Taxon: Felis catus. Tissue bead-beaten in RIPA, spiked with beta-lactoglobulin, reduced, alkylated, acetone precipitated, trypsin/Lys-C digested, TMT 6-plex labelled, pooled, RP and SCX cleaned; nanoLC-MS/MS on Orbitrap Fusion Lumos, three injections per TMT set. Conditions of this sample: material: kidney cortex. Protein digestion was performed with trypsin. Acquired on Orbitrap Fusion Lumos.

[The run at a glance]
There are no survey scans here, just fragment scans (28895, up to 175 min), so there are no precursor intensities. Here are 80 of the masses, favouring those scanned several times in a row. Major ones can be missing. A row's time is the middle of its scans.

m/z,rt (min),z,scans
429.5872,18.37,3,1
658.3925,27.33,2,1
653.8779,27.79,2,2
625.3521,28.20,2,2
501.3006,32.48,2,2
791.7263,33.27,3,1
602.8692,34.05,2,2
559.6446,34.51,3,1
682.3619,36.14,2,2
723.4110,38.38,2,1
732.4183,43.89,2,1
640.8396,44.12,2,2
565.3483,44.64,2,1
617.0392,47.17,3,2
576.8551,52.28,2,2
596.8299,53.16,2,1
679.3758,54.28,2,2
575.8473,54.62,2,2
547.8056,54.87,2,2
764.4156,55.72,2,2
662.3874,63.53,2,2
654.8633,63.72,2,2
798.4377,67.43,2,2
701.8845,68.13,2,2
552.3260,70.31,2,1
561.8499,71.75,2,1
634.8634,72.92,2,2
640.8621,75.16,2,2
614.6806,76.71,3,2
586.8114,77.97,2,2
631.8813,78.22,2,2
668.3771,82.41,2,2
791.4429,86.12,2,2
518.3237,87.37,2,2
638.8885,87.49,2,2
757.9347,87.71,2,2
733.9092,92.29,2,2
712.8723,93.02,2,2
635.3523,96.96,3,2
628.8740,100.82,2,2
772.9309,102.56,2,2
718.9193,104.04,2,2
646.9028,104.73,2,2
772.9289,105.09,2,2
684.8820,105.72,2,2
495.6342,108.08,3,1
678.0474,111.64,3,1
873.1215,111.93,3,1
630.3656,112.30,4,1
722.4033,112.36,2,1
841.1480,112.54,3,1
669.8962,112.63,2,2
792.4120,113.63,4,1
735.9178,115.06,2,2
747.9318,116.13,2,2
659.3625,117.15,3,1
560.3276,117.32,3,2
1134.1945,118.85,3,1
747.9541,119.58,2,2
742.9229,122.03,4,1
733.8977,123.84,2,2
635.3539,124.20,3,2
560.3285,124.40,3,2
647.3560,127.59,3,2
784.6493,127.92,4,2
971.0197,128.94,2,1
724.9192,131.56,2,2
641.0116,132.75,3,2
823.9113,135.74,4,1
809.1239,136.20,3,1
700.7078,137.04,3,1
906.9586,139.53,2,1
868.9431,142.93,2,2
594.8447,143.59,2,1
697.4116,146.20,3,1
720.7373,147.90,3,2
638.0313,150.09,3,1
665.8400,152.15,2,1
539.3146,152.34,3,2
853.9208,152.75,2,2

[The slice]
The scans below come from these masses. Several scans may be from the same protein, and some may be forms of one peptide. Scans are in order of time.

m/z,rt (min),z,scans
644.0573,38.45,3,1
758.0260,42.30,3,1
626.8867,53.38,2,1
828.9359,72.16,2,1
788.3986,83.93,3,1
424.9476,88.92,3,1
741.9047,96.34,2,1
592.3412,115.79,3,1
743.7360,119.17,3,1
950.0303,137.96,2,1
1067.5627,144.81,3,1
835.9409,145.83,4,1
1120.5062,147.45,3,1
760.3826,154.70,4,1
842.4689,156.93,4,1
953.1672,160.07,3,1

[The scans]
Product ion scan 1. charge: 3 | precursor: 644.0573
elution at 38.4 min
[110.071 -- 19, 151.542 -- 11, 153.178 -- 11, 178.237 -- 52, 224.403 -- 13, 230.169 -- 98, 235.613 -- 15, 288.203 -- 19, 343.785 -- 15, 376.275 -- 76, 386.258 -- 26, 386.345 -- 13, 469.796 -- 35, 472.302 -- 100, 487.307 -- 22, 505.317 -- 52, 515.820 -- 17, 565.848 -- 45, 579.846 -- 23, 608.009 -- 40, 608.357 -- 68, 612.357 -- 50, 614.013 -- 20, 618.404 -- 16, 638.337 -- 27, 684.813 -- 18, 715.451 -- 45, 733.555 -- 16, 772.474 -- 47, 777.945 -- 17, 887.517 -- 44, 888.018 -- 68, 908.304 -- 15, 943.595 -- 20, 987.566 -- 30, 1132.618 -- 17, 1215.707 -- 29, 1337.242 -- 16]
Peptide candidates:
1) [TMT6plex]-K[TMT6plex]IQDSQGPLEK[TMT6plex]: 99%
Fragment annotation: {"cleaved tag": 230.17, "y1": 376.28, "b4^2": 472.30, "y2-H2O": 487.31, "y2": 505.32, "b5^2": 515.82, "b6^2": 579.85, "b7^2": 608.36, "y3": 618.40, "y4": 715.45, "y5": 772.47, "b10^2": 777.95, "b4": 943.60, "y7": 987.57, "b7": 1215.71}

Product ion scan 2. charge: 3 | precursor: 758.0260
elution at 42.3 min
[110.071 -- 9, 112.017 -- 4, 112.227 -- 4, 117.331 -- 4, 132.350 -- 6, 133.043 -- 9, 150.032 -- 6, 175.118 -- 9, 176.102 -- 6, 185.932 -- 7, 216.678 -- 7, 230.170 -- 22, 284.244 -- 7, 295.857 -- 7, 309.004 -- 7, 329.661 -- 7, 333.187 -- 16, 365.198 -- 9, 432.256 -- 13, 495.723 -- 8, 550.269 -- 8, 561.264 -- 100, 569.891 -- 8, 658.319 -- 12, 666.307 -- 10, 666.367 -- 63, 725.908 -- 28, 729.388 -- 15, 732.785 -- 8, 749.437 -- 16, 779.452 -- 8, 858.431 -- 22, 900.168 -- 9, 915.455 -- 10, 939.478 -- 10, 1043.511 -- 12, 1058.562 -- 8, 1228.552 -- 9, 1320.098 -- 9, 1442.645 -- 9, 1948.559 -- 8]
Peptide candidates: unidentified
Several fragments fit a peptide of similar m/z: [TMT6plex]-GC[Carbamidomethyl]NPVTGQC[Carbamidomethyl]EC[Carbamidomethyl]LPHVTGR/3 at m/z 757.69, with y1 175.12, y3 333.19, y4 432.26, b3 561.26, b4 658.32, y6 666.37, y7 779.45, b6 858.43, b7 915.46, y8 939.48, b8 1043.51, y10 1228.55

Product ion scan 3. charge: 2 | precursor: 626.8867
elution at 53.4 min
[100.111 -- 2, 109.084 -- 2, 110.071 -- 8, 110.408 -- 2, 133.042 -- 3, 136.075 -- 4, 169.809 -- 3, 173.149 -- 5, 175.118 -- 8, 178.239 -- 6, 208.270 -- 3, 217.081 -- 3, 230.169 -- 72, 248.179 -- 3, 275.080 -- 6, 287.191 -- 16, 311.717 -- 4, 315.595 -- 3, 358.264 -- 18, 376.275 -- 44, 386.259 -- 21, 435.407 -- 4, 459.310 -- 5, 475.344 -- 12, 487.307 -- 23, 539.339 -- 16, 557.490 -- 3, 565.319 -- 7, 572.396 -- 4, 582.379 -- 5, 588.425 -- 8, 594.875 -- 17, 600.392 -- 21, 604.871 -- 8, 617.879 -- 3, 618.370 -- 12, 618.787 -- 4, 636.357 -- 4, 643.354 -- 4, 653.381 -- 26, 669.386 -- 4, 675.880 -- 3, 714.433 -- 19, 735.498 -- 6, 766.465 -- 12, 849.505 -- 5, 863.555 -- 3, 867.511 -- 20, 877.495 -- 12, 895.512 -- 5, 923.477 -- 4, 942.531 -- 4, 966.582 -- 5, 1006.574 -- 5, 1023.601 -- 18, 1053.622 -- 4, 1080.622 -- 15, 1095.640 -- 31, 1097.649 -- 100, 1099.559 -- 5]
Peptide candidates:
1) [TMT6plex]-GVTINYK[TMT6plex]: 99%
Fragment annotation: {"immonium Y": 136.08, "cleaved tag": 230.17, "b1": 287.19, "a2": 358.26, "y1": 376.28, "b2": 386.26, "a3": 459.31, "b3": 487.31, "y2": 539.34, "a4": 572.40, "b4-H2O": 582.38, "b4": 600.39, "precursor-H2O^2": 617.88, "precursor-NH3^2": 618.37, "y3-NH3": 636.36, "y3": 653.38, "b5": 714.43, "y4": 766.47, "y5-H2O": 849.51, "y5": 867.51, "b6": 877.50, "y6": 966.58}

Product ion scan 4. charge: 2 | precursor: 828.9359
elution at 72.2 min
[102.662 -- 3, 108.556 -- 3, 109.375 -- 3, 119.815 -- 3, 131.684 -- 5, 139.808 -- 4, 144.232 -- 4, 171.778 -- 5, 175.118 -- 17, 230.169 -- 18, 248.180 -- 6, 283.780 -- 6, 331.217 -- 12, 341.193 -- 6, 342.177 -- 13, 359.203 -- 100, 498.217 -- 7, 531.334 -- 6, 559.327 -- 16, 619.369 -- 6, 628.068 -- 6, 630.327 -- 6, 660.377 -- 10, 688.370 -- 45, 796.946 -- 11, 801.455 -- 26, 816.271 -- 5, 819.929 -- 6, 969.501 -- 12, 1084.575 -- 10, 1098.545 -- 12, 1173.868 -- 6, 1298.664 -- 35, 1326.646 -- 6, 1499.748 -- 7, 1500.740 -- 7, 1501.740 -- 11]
Peptide candidates:
1) [TMT6plex]-TVEELPEGVDPSR: 99%
Fragment annotation: {"y1": 175.12, "cleaved tag": 230.17, "b1": 331.22, "y3-H2O": 341.19, "y3-NH3": 342.18, "y3": 359.20, "int. PEGVD": 498.22, "a3": 531.33, "b3": 559.33, "a4": 660.38, "b4": 688.37, "b5": 801.46, "precursor-H2O^2": 819.93, "y9": 969.50, "b8": 1084.58, "y10": 1098.55, "b10": 1298.66, "y12": 1326.65}

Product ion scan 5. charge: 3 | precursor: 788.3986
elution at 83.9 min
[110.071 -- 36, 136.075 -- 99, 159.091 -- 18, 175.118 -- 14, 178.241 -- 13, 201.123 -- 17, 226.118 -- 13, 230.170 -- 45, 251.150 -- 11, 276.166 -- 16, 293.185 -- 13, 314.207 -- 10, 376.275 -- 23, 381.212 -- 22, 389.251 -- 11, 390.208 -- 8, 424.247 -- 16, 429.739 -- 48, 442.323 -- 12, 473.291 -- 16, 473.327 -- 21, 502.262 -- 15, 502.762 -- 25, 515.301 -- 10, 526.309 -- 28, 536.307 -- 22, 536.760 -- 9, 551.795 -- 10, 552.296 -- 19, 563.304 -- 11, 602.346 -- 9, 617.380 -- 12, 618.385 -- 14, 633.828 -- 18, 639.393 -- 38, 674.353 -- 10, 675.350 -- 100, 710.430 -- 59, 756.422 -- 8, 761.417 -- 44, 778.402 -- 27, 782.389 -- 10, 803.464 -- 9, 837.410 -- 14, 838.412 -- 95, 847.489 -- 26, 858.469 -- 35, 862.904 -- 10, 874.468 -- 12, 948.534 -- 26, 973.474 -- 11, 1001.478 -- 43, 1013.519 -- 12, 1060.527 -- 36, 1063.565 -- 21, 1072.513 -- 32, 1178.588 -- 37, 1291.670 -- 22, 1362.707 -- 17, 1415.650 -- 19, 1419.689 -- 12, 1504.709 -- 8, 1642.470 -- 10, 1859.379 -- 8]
Peptide candidates:
1) [TMT6plex]-SGVSDYYALDDTHALHITR: 99%
Fragment annotation: {"immonium H": 110.07, "immonium Y": 136.08, "y1": 175.12, "cleaved tag": 230.17, "int. LH": 251.15, "y2": 276.17, "y3": 389.25, "y7^2": 424.25, "b3": 473.29, "y4": 526.31, "y5": 639.39, "b5": 675.35, "y6": 710.43, "precursor-H2O^3": 782.39, "b6": 838.41, "y7": 847.49, "b14^2": 862.90, "y8": 948.53, "a7": 973.47, "b7": 1001.48, "y9": 1063.57, "b8": 1072.51, "y10": 1178.59, "y11": 1291.67, "y12": 1362.71, "b11": 1415.65}
Apparently also in the isolation window: [TMT6plex]-LVC[Carbamidomethyl]TGNGEWSGNPPQC[Carbamidomethyl]K[TMT6plex]/3 at m/z 788.06, with y1 376.28, b2 442.32, y2 536.31, b3 602.35, y4 761.42, y5 858.47, b6 874.47, b8 1060.53, b12 1504.71

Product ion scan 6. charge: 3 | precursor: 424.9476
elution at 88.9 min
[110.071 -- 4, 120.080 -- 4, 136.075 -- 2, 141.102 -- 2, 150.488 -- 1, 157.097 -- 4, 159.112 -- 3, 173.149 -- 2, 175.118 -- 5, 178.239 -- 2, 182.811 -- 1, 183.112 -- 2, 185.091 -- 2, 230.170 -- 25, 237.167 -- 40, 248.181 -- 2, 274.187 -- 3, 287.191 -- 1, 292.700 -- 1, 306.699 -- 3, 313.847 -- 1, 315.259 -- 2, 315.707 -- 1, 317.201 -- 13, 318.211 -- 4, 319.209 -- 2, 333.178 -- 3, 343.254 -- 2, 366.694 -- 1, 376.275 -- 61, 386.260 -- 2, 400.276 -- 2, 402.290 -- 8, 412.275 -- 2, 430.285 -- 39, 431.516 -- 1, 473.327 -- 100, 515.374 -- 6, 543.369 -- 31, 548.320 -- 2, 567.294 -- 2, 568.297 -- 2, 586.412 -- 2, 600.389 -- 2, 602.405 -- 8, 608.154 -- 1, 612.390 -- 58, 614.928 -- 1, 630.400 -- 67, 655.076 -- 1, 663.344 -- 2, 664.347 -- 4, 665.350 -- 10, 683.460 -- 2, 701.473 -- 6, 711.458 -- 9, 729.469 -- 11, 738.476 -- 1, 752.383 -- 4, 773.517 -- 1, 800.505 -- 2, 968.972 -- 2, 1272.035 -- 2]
Peptide candidates:
1) [TMT6plex]-SLLSVAPK[TMT6plex]: 99%
Fragment annotation: {"cleaved tag": 230.17, "y2^2": 237.17, "b1": 317.20, "y1": 376.28, "a2": 402.29, "b2-H2O": 412.28, "b2": 430.29, "y2": 473.33, "a3": 515.37, "b3": 543.37, "a4": 602.41, "b4-H2O": 612.39, "b4": 630.40, "a5": 701.47, "b5-H2O": 711.46, "b5": 729.47, "b6": 800.51}

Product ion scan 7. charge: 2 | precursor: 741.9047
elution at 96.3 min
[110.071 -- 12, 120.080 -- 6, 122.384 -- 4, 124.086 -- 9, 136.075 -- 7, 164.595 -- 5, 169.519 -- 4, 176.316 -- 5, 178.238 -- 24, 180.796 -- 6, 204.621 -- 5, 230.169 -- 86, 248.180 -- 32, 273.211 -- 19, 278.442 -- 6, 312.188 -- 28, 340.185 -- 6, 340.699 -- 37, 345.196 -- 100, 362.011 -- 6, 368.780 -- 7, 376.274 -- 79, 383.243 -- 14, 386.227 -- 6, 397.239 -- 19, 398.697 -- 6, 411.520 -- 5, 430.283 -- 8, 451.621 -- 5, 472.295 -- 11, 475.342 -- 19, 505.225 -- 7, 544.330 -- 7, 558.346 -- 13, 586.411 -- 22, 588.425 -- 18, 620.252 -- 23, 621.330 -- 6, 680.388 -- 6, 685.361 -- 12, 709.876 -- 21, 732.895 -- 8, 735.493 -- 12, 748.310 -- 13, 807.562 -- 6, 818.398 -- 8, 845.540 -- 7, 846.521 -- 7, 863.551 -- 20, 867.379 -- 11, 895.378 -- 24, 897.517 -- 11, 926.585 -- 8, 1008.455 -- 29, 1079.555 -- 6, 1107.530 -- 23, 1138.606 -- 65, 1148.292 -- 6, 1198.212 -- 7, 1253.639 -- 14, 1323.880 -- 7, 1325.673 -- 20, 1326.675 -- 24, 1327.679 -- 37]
Peptide candidates:
1) [TMT6plex]-N[Deamidated]C[Carbamidomethyl]DQFLVK[TMT6plex]: 99%
Fragment annotation: {"immonium F": 120.08, "cleaved tag": 230.17, "b1": 345.20, "y1": 376.27, "y2": 475.34, "b2": 505.23, "y3": 588.43, "b3": 620.25, "precursor-H2O^2": 732.90, "y4": 735.49, "b4": 748.31, "y5-NH3": 846.52, "y5": 863.55, "a5": 867.38, "b5": 895.38, "b6": 1008.46, "b7": 1107.53, "y7": 1138.61}

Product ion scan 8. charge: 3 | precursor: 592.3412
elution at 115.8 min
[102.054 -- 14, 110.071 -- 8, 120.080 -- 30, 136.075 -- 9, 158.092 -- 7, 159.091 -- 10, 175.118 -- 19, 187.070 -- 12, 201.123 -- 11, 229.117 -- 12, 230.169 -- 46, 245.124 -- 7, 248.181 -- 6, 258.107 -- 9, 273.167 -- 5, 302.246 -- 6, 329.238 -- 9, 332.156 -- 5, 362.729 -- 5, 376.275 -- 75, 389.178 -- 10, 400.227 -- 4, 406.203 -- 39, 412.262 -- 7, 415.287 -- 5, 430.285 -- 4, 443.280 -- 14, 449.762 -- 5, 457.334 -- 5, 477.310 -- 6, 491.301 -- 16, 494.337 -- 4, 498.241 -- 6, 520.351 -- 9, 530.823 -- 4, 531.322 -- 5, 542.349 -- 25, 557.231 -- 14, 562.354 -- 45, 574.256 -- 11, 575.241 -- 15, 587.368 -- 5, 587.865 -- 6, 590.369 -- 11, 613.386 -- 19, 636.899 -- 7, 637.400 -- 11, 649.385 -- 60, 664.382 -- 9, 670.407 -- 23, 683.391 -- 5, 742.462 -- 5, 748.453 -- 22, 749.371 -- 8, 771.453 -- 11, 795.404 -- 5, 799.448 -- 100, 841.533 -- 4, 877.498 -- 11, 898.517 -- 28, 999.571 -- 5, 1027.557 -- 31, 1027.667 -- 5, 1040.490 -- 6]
Peptide candidates:
1) [TMT6plex]-NVVAGEVEVSWK[TMT6plex]: 99%
Fragment annotation: {"immonium E": 102.05, "immonium W": 159.09, "int. GE": 187.07, "int. EV-CO": 201.12, "int. EV": 229.12, "cleaved tag": 230.17, "int. AGE": 258.11, "y2-NH3^2": 273.17, "y1": 376.28, "a2": 415.29, "b2": 443.28, "b3": 542.35, "y2": 562.35, "b4": 613.39, "y3": 649.39, "b5": 670.41, "y4": 748.45, "a6": 771.45, "b6": 799.45, "y5": 877.50, "b7": 898.52, "a8": 999.57, "b8": 1027.56}

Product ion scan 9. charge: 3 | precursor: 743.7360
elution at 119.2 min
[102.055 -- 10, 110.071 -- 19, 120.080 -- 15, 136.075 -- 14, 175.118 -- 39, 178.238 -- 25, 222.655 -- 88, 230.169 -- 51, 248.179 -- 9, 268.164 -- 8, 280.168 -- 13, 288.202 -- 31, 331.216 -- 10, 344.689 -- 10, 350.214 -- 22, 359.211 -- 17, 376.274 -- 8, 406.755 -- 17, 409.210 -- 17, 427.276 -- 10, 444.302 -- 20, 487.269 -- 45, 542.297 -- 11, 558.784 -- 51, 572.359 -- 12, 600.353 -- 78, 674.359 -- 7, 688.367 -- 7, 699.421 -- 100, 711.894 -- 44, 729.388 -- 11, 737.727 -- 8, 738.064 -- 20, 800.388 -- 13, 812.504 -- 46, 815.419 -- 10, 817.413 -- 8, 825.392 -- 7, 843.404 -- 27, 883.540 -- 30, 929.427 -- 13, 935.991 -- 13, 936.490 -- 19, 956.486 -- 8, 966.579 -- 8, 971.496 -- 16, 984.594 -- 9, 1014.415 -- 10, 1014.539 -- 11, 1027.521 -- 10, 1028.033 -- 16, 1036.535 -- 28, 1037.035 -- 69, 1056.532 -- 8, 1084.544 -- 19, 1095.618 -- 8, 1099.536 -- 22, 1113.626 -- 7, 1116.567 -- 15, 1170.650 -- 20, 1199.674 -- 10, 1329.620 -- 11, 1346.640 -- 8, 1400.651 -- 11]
Peptide candidates:
1) [TMT6plex]-EQLVLATEGLEEEDRLR: 99%
Fragment annotation: {"immonium E": 102.06, "y1": 175.12, "y3^2": 222.66, "cleaved tag": 230.17, "y4^2": 280.17, "y2": 288.20, "a1": 331.22, "y5^2": 344.69, "b1": 359.21, "y6^2": 409.21, "y3-NH3": 427.28, "y3": 444.30, "b2": 487.27, "y4-NH3": 542.30, "y9^2": 558.78, "a3": 572.36, "b3": 600.35, "y5": 688.37, "b4": 699.42, "precursor-H2O^3": 737.73, "precursor-NH3^3": 738.06, "y6-NH3": 800.39, "b5": 812.50, "y14^2": 815.42, "y6": 817.41, "b6": 883.54, "y7-NH3": 929.43, "y16^2": 935.99, "y16^2 M+1": 936.49, "b7-H2O": 966.58, "b15^2": 971.50, "b7": 984.59, "b16^2": 1028.03, "b8-H2O": 1095.62, "y9-NH3": 1099.54, "b8": 1113.63, "y9": 1116.57, "b9": 1170.65, "y11-NH3": 1329.62, "y11": 1346.64, "y12-NH3": 1400.65}

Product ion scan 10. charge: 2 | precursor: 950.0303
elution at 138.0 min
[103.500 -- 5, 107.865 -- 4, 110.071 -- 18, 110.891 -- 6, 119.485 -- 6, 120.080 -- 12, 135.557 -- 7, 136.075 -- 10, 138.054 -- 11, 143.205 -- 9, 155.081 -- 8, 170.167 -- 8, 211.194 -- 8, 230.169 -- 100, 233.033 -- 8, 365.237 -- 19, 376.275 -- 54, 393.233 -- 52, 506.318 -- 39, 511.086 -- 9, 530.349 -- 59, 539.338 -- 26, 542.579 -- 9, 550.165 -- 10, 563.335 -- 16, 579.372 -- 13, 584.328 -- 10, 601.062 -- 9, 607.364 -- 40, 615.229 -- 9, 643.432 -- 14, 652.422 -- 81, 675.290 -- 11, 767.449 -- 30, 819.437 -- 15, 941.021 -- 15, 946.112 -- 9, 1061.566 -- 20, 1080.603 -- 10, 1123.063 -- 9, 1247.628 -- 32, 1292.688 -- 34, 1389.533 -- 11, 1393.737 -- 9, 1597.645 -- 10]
Peptide candidates:
1) [TMT6plex]-YITPDELAN[Deamidated]LYK[TMT6plex]: 99%
Fragment annotation: {"immonium Y": 136.08, "cleaved tag": 230.17, "a1": 365.24, "y1": 376.28, "b1": 393.23, "b2": 506.32, "y2": 539.34, "a3": 579.37, "b3": 607.36, "y3": 652.42, "y4": 767.45, "b5": 819.44, "precursor-H2O^2": 941.02, "b7": 1061.57, "y7": 1080.60, "b9": 1247.63, "y9": 1292.69, "y10": 1393.74}

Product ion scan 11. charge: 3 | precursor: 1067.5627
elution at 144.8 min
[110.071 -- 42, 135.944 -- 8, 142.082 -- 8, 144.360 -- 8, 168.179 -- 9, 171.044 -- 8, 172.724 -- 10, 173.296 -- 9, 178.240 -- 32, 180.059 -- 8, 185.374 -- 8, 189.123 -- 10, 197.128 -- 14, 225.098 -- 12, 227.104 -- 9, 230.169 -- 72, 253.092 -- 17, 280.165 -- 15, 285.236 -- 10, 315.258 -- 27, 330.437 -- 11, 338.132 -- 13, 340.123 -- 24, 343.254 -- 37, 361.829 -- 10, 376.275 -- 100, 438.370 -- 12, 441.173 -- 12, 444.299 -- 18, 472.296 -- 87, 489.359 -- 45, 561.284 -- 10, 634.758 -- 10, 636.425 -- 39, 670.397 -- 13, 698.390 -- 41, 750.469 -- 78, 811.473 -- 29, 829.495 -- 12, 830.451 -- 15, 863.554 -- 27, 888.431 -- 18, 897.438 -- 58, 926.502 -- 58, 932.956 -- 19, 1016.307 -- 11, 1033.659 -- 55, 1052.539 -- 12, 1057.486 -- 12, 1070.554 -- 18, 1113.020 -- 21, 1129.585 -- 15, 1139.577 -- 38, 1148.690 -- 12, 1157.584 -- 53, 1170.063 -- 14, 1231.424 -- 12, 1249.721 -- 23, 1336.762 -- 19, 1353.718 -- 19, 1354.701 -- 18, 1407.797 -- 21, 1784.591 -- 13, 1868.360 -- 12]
Peptide candidates:
1) [TMT6plex]-IEPELDGSSPVTSHDASTN[Deamidated]GLINFIK[TMT6plex]: 99%
Fragment annotation: {"immonium H": 110.07, "int. PV": 197.13, "int. SH": 225.10, "int. EP": 227.10, "cleaved tag": 230.17, "int. HD": 253.09, "a1": 315.26, "int. SHD": 340.12, "b1": 343.25, "y1": 376.28, "int. TSHD": 441.17, "a2": 444.30, "b2": 472.30, "y2": 489.36, "y3": 636.43, "a4": 670.40, "b4": 698.39, "y4": 750.47, "b5": 811.47, "y13^2": 830.45, "y5": 863.55, "b15-H2O^2": 888.43, "b15^2": 897.44, "b6": 926.50, "b16^2": 932.96, "y7": 1033.66, "b8-H2O": 1052.54, "b8": 1070.55, "b20^2": 1113.02, "y20-NH3^2": 1129.59, "b9-H2O": 1139.58, "y8": 1148.69, "b9": 1157.58, "y9": 1249.72, "y10": 1336.76, "b11": 1353.72, "b11 M+1": 1354.70, "y11": 1407.80}

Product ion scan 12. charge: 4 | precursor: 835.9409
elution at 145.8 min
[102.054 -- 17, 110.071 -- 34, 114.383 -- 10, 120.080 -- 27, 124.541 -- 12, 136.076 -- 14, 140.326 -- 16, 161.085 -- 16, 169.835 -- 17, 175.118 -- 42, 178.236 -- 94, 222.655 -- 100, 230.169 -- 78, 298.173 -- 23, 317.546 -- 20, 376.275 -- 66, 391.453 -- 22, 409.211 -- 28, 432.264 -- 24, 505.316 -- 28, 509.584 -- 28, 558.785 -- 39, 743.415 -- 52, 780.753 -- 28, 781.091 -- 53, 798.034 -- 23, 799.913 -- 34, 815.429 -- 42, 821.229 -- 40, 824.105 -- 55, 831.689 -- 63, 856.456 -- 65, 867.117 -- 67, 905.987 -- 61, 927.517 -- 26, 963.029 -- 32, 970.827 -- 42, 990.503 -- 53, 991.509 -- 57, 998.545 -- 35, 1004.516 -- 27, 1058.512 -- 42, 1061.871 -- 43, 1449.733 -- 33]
Compared with scan 9, this peptide measures about 1111.55 Da heavier. The peaks in common include that scan's y1, y3^2, y6^2, y9^2 and y14^2.
Peptide candidates:
1) [TMT6plex]-TTPVDEEALREQLVLATEGLEEEDRLR: 90%
Fragment annotation: {"immonium E": 102.05, "y1": 175.12, "y3^2": 222.66, "cleaved tag": 230.17, "int. TPV": 298.17, "y6^2": 409.21, "b2": 432.26, "y9^2": 558.79, "b5": 743.42, "y20^3": 780.75, "y20^3 M+1": 781.09, "b12^2": 799.91, "y14^2": 815.43, "precursor-NH3^4": 831.69, "b13^2": 856.46, "b14^2": 905.99, "y17-H2O^2": 991.51}

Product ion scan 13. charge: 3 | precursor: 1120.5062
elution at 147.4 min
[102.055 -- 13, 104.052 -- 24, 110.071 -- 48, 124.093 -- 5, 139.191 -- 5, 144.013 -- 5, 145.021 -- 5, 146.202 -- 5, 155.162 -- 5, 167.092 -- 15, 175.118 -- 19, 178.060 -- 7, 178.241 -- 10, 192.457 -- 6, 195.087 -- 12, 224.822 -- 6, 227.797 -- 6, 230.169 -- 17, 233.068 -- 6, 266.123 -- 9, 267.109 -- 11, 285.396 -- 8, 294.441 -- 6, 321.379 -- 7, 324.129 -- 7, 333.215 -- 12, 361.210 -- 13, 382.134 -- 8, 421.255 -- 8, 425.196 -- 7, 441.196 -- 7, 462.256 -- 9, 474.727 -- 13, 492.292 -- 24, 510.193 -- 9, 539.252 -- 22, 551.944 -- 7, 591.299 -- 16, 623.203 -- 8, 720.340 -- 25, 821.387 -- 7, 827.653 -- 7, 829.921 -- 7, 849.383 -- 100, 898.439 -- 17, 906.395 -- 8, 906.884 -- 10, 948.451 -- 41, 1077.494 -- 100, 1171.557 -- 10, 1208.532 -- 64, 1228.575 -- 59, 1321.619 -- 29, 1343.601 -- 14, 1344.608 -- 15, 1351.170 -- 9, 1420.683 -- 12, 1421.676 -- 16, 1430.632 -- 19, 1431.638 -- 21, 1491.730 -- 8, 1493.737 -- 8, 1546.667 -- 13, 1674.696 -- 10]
Peptide candidates:
1) [TMT6plex]-MTEEEVEMLVAGHEDSN[Deamidated]GC[Carbamidomethyl]INYEAFVR: 90%
Fragment annotation: {"immonium E": 102.06, "immonium M": 104.05, "immonium H": 110.07, "int. GH-CO": 167.09, "y1": 175.12, "int. GH": 195.09, "cleaved tag": 230.17, "int. AGH": 266.12, "int. HE": 267.11, "int. GHE": 324.13, "a1": 333.22, "b1": 361.21, "int. HED": 382.13, "y3": 421.26, "b2": 462.26, "y4": 492.29, "b3": 591.30, "b4": 720.34, "a5": 821.39, "b5": 849.38, "y7": 898.44, "b6": 948.45, "b7": 1077.49, "y9": 1171.56, "b8": 1208.53, "y10": 1228.58, "b9": 1321.62, "y11": 1343.60, "y11 M+1": 1344.61, "b10": 1420.68, "b10 M+1": 1421.68, "y12": 1430.63, "y12 M+1": 1431.64, "b11": 1491.73, "y14": 1674.70}

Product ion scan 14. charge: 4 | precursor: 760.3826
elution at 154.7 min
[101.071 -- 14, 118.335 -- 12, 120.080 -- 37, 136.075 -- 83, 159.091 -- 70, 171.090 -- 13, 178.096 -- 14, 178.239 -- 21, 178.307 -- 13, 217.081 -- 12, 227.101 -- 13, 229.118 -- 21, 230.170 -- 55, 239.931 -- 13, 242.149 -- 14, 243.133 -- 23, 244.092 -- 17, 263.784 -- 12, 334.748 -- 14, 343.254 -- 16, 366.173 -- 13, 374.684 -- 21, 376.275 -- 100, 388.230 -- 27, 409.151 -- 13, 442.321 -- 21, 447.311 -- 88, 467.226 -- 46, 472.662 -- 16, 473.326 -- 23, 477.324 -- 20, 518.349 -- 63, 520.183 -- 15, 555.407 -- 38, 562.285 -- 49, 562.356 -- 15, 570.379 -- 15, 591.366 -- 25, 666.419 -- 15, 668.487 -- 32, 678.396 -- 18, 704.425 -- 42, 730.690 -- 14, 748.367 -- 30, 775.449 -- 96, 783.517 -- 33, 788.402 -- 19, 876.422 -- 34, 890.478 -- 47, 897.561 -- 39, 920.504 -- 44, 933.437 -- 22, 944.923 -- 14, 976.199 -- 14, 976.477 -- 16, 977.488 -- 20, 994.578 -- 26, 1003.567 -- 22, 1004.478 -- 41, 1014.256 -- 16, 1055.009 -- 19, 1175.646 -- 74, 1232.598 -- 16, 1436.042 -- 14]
Peptide candidates:
1) [TMT6plex]-MSNWQGAIDSC[Carbamidomethyl]LEALEIDPSNTK[TMT6plex] as its M+1 isotope: 99%
Fragment annotation: {"immonium Q": 101.07, "immonium W": 159.09, "cleaved tag": 230.17, "int. GAI": 242.15, "y1": 376.28, "y5^2": 388.23, "y2": 477.32, "b3": 562.29, "y3": 591.37, "y4": 678.40, "b4": 748.37, "y5": 775.45, "b5": 876.42, "y6": 890.48, "b6": 933.44, "a7": 976.48, "a7 M+1": 977.49, "y7": 1003.57, "b7": 1004.48, "b9": 1232.60}

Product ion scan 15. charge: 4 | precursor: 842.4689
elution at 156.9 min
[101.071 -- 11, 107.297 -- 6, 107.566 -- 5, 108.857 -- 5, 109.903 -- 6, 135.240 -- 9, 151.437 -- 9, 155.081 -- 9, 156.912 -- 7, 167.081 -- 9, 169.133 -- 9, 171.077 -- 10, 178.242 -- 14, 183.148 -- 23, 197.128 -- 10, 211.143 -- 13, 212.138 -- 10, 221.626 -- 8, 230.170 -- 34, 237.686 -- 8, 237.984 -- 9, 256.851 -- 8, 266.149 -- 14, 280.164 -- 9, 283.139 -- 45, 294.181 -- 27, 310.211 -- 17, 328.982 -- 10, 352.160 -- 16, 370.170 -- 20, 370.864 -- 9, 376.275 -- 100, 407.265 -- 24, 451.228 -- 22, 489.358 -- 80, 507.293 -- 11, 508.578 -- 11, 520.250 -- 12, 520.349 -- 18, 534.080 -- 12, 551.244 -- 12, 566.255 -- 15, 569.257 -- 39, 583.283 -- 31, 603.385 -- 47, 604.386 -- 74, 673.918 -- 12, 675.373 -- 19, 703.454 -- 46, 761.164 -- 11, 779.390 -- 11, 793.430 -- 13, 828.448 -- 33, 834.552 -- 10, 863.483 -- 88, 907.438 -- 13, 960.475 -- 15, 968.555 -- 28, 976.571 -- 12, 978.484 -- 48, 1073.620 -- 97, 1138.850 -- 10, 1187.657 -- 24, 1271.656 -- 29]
Peptide candidates:
1) TDSPPAPIQAPPVILTLPGQSVNPLC[Carbamidomethyl]VDIK[TMT6plex]: 90%
Fragment annotation: {"immonium Q": 101.07, "int. PG": 155.08, "int. PV-CO": 169.13, "int. PI-CO": 183.15, "int. PV": 197.13, "int. PI": 211.14, "cleaved tag": 230.17, "int. PPA": 266.15, "int. PGQ": 283.14, "y3-NH3^2": 294.18, "int. PVI": 310.21, "int. PGQS": 370.17, "y1": 376.28, "int. PPVI": 407.27, "y2": 489.36, "int. PAPIQ": 507.29, "int. PPVIL": 520.35, "b6-H2O": 551.24, "b6": 569.26, "int. PGQSVN": 583.28, "y3": 604.39, "y4": 703.45, "b8": 779.39, "y13^2": 828.45, "y5": 863.48, "b9": 907.44, "b10-H2O": 960.48, "y6": 976.57, "b10": 978.48, "y7": 1073.62, "y8": 1187.66, "b13": 1271.66}

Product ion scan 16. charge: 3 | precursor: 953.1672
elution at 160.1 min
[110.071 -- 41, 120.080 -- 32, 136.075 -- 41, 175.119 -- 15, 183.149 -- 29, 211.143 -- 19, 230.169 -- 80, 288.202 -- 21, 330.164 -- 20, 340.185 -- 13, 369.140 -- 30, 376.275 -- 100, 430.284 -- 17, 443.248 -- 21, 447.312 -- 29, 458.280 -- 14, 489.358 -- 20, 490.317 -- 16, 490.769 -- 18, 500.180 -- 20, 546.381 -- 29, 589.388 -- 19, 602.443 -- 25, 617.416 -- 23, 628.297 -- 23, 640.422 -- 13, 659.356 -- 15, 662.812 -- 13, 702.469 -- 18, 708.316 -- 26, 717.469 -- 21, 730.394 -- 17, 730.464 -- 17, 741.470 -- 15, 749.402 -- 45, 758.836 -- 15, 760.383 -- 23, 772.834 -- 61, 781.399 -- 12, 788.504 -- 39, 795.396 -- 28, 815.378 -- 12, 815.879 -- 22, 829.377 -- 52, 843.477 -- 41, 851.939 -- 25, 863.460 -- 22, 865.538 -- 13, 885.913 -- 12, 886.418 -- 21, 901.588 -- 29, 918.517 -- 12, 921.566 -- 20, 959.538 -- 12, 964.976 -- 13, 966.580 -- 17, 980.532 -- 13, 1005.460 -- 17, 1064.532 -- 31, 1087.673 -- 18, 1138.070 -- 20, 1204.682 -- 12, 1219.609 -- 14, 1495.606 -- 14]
Peptide candidates:
1) [TMT6plex]-LDSNALHC[Carbamidomethyl]DC[Carbamidomethyl]EILWLADLLK[TMT6plex]: 99%
Fragment annotation: {"immonium H": 110.07, "cleaved tag": 230.17, "y1": 376.28, "a2": 430.28, "b2": 458.28, "y2": 489.36, "b7^2": 490.77, "y3": 602.44, "b9^2": 628.30, "b4": 659.36, "b10^2": 708.32, "y4": 717.47, "b5": 730.39, "b11^2": 772.83, "y5": 788.50, "b12^2": 829.38, "b6": 843.48, "b13^2": 885.91, "b13^2 M+1": 886.42, "y6": 901.59, "b7": 980.53, "y7": 1087.67}

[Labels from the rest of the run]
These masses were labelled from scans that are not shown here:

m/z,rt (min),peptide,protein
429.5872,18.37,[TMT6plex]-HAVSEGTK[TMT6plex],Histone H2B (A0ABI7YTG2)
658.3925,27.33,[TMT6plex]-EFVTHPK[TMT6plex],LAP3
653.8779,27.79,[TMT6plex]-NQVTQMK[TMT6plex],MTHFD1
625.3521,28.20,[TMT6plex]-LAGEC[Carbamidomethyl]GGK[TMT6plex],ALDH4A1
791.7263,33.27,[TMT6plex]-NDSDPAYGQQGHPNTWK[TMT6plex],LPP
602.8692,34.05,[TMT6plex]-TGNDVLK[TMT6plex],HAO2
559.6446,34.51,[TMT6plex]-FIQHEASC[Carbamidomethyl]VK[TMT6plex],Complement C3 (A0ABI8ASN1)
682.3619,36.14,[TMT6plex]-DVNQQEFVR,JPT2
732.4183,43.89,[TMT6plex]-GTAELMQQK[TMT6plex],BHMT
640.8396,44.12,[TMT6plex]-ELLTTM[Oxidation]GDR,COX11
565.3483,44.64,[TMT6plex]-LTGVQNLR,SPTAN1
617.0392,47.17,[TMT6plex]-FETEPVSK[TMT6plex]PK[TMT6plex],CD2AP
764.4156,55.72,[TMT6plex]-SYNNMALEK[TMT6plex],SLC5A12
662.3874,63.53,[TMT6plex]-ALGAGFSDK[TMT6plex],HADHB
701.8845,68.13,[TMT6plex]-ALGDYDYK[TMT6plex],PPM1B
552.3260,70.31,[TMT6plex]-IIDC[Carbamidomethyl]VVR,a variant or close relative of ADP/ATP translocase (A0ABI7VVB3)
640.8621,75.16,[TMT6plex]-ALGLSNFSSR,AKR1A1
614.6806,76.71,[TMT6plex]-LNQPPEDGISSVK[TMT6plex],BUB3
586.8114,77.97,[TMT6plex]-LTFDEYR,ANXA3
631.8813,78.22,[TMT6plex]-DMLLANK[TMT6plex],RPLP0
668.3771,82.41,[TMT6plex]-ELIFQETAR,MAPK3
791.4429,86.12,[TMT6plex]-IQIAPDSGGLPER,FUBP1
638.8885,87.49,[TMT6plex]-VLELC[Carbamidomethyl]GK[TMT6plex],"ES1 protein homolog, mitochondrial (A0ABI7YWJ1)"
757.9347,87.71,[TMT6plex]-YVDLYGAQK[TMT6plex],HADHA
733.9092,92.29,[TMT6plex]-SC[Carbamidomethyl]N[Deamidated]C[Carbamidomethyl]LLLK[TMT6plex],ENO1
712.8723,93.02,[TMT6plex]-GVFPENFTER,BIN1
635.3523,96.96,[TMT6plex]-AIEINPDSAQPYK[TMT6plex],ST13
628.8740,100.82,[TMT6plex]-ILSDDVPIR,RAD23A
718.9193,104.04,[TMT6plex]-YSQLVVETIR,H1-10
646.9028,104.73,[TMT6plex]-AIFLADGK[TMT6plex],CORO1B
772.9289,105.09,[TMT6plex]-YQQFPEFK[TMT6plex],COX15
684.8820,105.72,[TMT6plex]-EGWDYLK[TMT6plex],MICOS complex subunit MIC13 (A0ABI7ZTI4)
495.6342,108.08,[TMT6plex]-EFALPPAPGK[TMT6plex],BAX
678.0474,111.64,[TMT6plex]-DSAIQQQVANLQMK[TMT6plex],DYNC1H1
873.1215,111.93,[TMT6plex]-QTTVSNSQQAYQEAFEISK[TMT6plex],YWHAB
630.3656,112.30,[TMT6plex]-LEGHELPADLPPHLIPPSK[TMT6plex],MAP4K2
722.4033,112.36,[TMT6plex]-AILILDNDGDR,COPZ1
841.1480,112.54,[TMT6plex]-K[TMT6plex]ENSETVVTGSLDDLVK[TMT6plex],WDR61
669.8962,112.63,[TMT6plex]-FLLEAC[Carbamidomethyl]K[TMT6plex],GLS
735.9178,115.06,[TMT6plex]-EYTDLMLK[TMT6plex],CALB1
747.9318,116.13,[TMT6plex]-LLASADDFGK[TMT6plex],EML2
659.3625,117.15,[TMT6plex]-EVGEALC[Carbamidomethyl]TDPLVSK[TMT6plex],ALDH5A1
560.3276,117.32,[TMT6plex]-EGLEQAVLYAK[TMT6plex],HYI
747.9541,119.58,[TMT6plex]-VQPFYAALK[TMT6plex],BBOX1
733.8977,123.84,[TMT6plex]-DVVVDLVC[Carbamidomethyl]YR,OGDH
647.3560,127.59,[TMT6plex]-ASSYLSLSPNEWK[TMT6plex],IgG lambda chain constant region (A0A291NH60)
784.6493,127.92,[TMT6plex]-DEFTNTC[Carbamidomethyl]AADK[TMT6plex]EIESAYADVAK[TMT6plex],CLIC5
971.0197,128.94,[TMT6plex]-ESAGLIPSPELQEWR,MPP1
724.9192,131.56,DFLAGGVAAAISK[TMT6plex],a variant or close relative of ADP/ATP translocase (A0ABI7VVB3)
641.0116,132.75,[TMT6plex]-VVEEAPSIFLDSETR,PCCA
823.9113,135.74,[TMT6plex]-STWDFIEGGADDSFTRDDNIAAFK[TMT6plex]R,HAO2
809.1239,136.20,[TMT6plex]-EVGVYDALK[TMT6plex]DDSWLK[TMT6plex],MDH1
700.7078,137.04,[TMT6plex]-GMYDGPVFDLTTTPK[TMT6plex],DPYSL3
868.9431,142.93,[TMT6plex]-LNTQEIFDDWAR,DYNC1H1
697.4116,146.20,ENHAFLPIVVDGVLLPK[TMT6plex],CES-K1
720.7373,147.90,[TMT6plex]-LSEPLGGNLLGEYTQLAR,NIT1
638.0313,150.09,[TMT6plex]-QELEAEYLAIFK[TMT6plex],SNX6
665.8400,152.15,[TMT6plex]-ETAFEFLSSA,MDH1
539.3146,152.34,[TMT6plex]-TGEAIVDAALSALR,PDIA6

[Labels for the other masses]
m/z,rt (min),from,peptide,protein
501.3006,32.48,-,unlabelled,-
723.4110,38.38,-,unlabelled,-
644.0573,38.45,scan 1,[TMT6plex]-K[TMT6plex]IQDSQGPLEK[TMT6plex],NES
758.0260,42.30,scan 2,unlabelled,-
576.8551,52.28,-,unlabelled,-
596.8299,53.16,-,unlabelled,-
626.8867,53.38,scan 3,[TMT6plex]-GVTINYK[TMT6plex],a variant or close relative of ITGB1
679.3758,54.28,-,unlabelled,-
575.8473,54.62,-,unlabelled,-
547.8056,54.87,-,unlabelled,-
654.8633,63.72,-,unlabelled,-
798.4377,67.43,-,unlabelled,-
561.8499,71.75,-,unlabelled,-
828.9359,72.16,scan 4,[TMT6plex]-TVEELPEGVDPSR,VIL1
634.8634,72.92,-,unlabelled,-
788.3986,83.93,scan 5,[TMT6plex]-SGVSDYYALDDTHALHITR,MCCC2
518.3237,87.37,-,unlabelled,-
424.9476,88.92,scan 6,[TMT6plex]-SLLSVAPK[TMT6plex],ABAT
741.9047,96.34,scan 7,[TMT6plex]-N[Deamidated]C[Carbamidomethyl]DQFLVK[TMT6plex],ACO1
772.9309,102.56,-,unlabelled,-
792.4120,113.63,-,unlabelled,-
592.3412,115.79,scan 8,[TMT6plex]-NVVAGEVEVSWK[TMT6plex],VIL1
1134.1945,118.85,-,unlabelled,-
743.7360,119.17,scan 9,[TMT6plex]-EQLVLATEGLEEEDRLR,AGT
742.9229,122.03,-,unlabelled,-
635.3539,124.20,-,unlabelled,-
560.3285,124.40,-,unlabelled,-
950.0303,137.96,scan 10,[TMT6plex]-YITPDELAN[Deamidated]LYK[TMT6plex],ENO1
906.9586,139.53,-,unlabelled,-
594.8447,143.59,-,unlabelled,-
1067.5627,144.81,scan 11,[TMT6plex]-IEPELDGSSPVTSHDASTN[Deamidated]GLINFIK[TMT6plex],GPI
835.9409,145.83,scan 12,[TMT6plex]-TTPVDEEALREQLVLATEGLEEEDRLR,AGT
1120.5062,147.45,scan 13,[TMT6plex]-MTEEEVEMLVAGHEDSN[Deamidated]GC[Carbamidomethyl]INYEAFVR,a variant or close relative of MYL6B
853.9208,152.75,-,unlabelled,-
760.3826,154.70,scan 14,[TMT6plex]-MSNWQGAIDSC[Carbamidomethyl]LEALEIDPSNTK[TMT6plex] as its M+1 isotope,PPID
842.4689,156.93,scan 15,TDSPPAPIQAPPVILTLPGQSVNPLC[Carbamidomethyl]VDIK[TMT6plex],ITIH4
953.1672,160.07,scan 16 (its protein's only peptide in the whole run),[TMT6plex]-LDSNALHC[Carbamidomethyl]DC[Carbamidomethyl]EILWLADLLK[TMT6plex],PXDN (rests on one peptide)

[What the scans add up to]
- Scans 4 and 8: 2 peptides of Villin-1 (VIL1, A0ABI7YPH3). These scans cover residues 147-158 and 776-788 of its 827 residues.
- Scans 9 and 12: 2 peptides of Angiotensinogen (AGT, A0ABI7XUA2). These scans cover residues 67-93 of its 478 residues.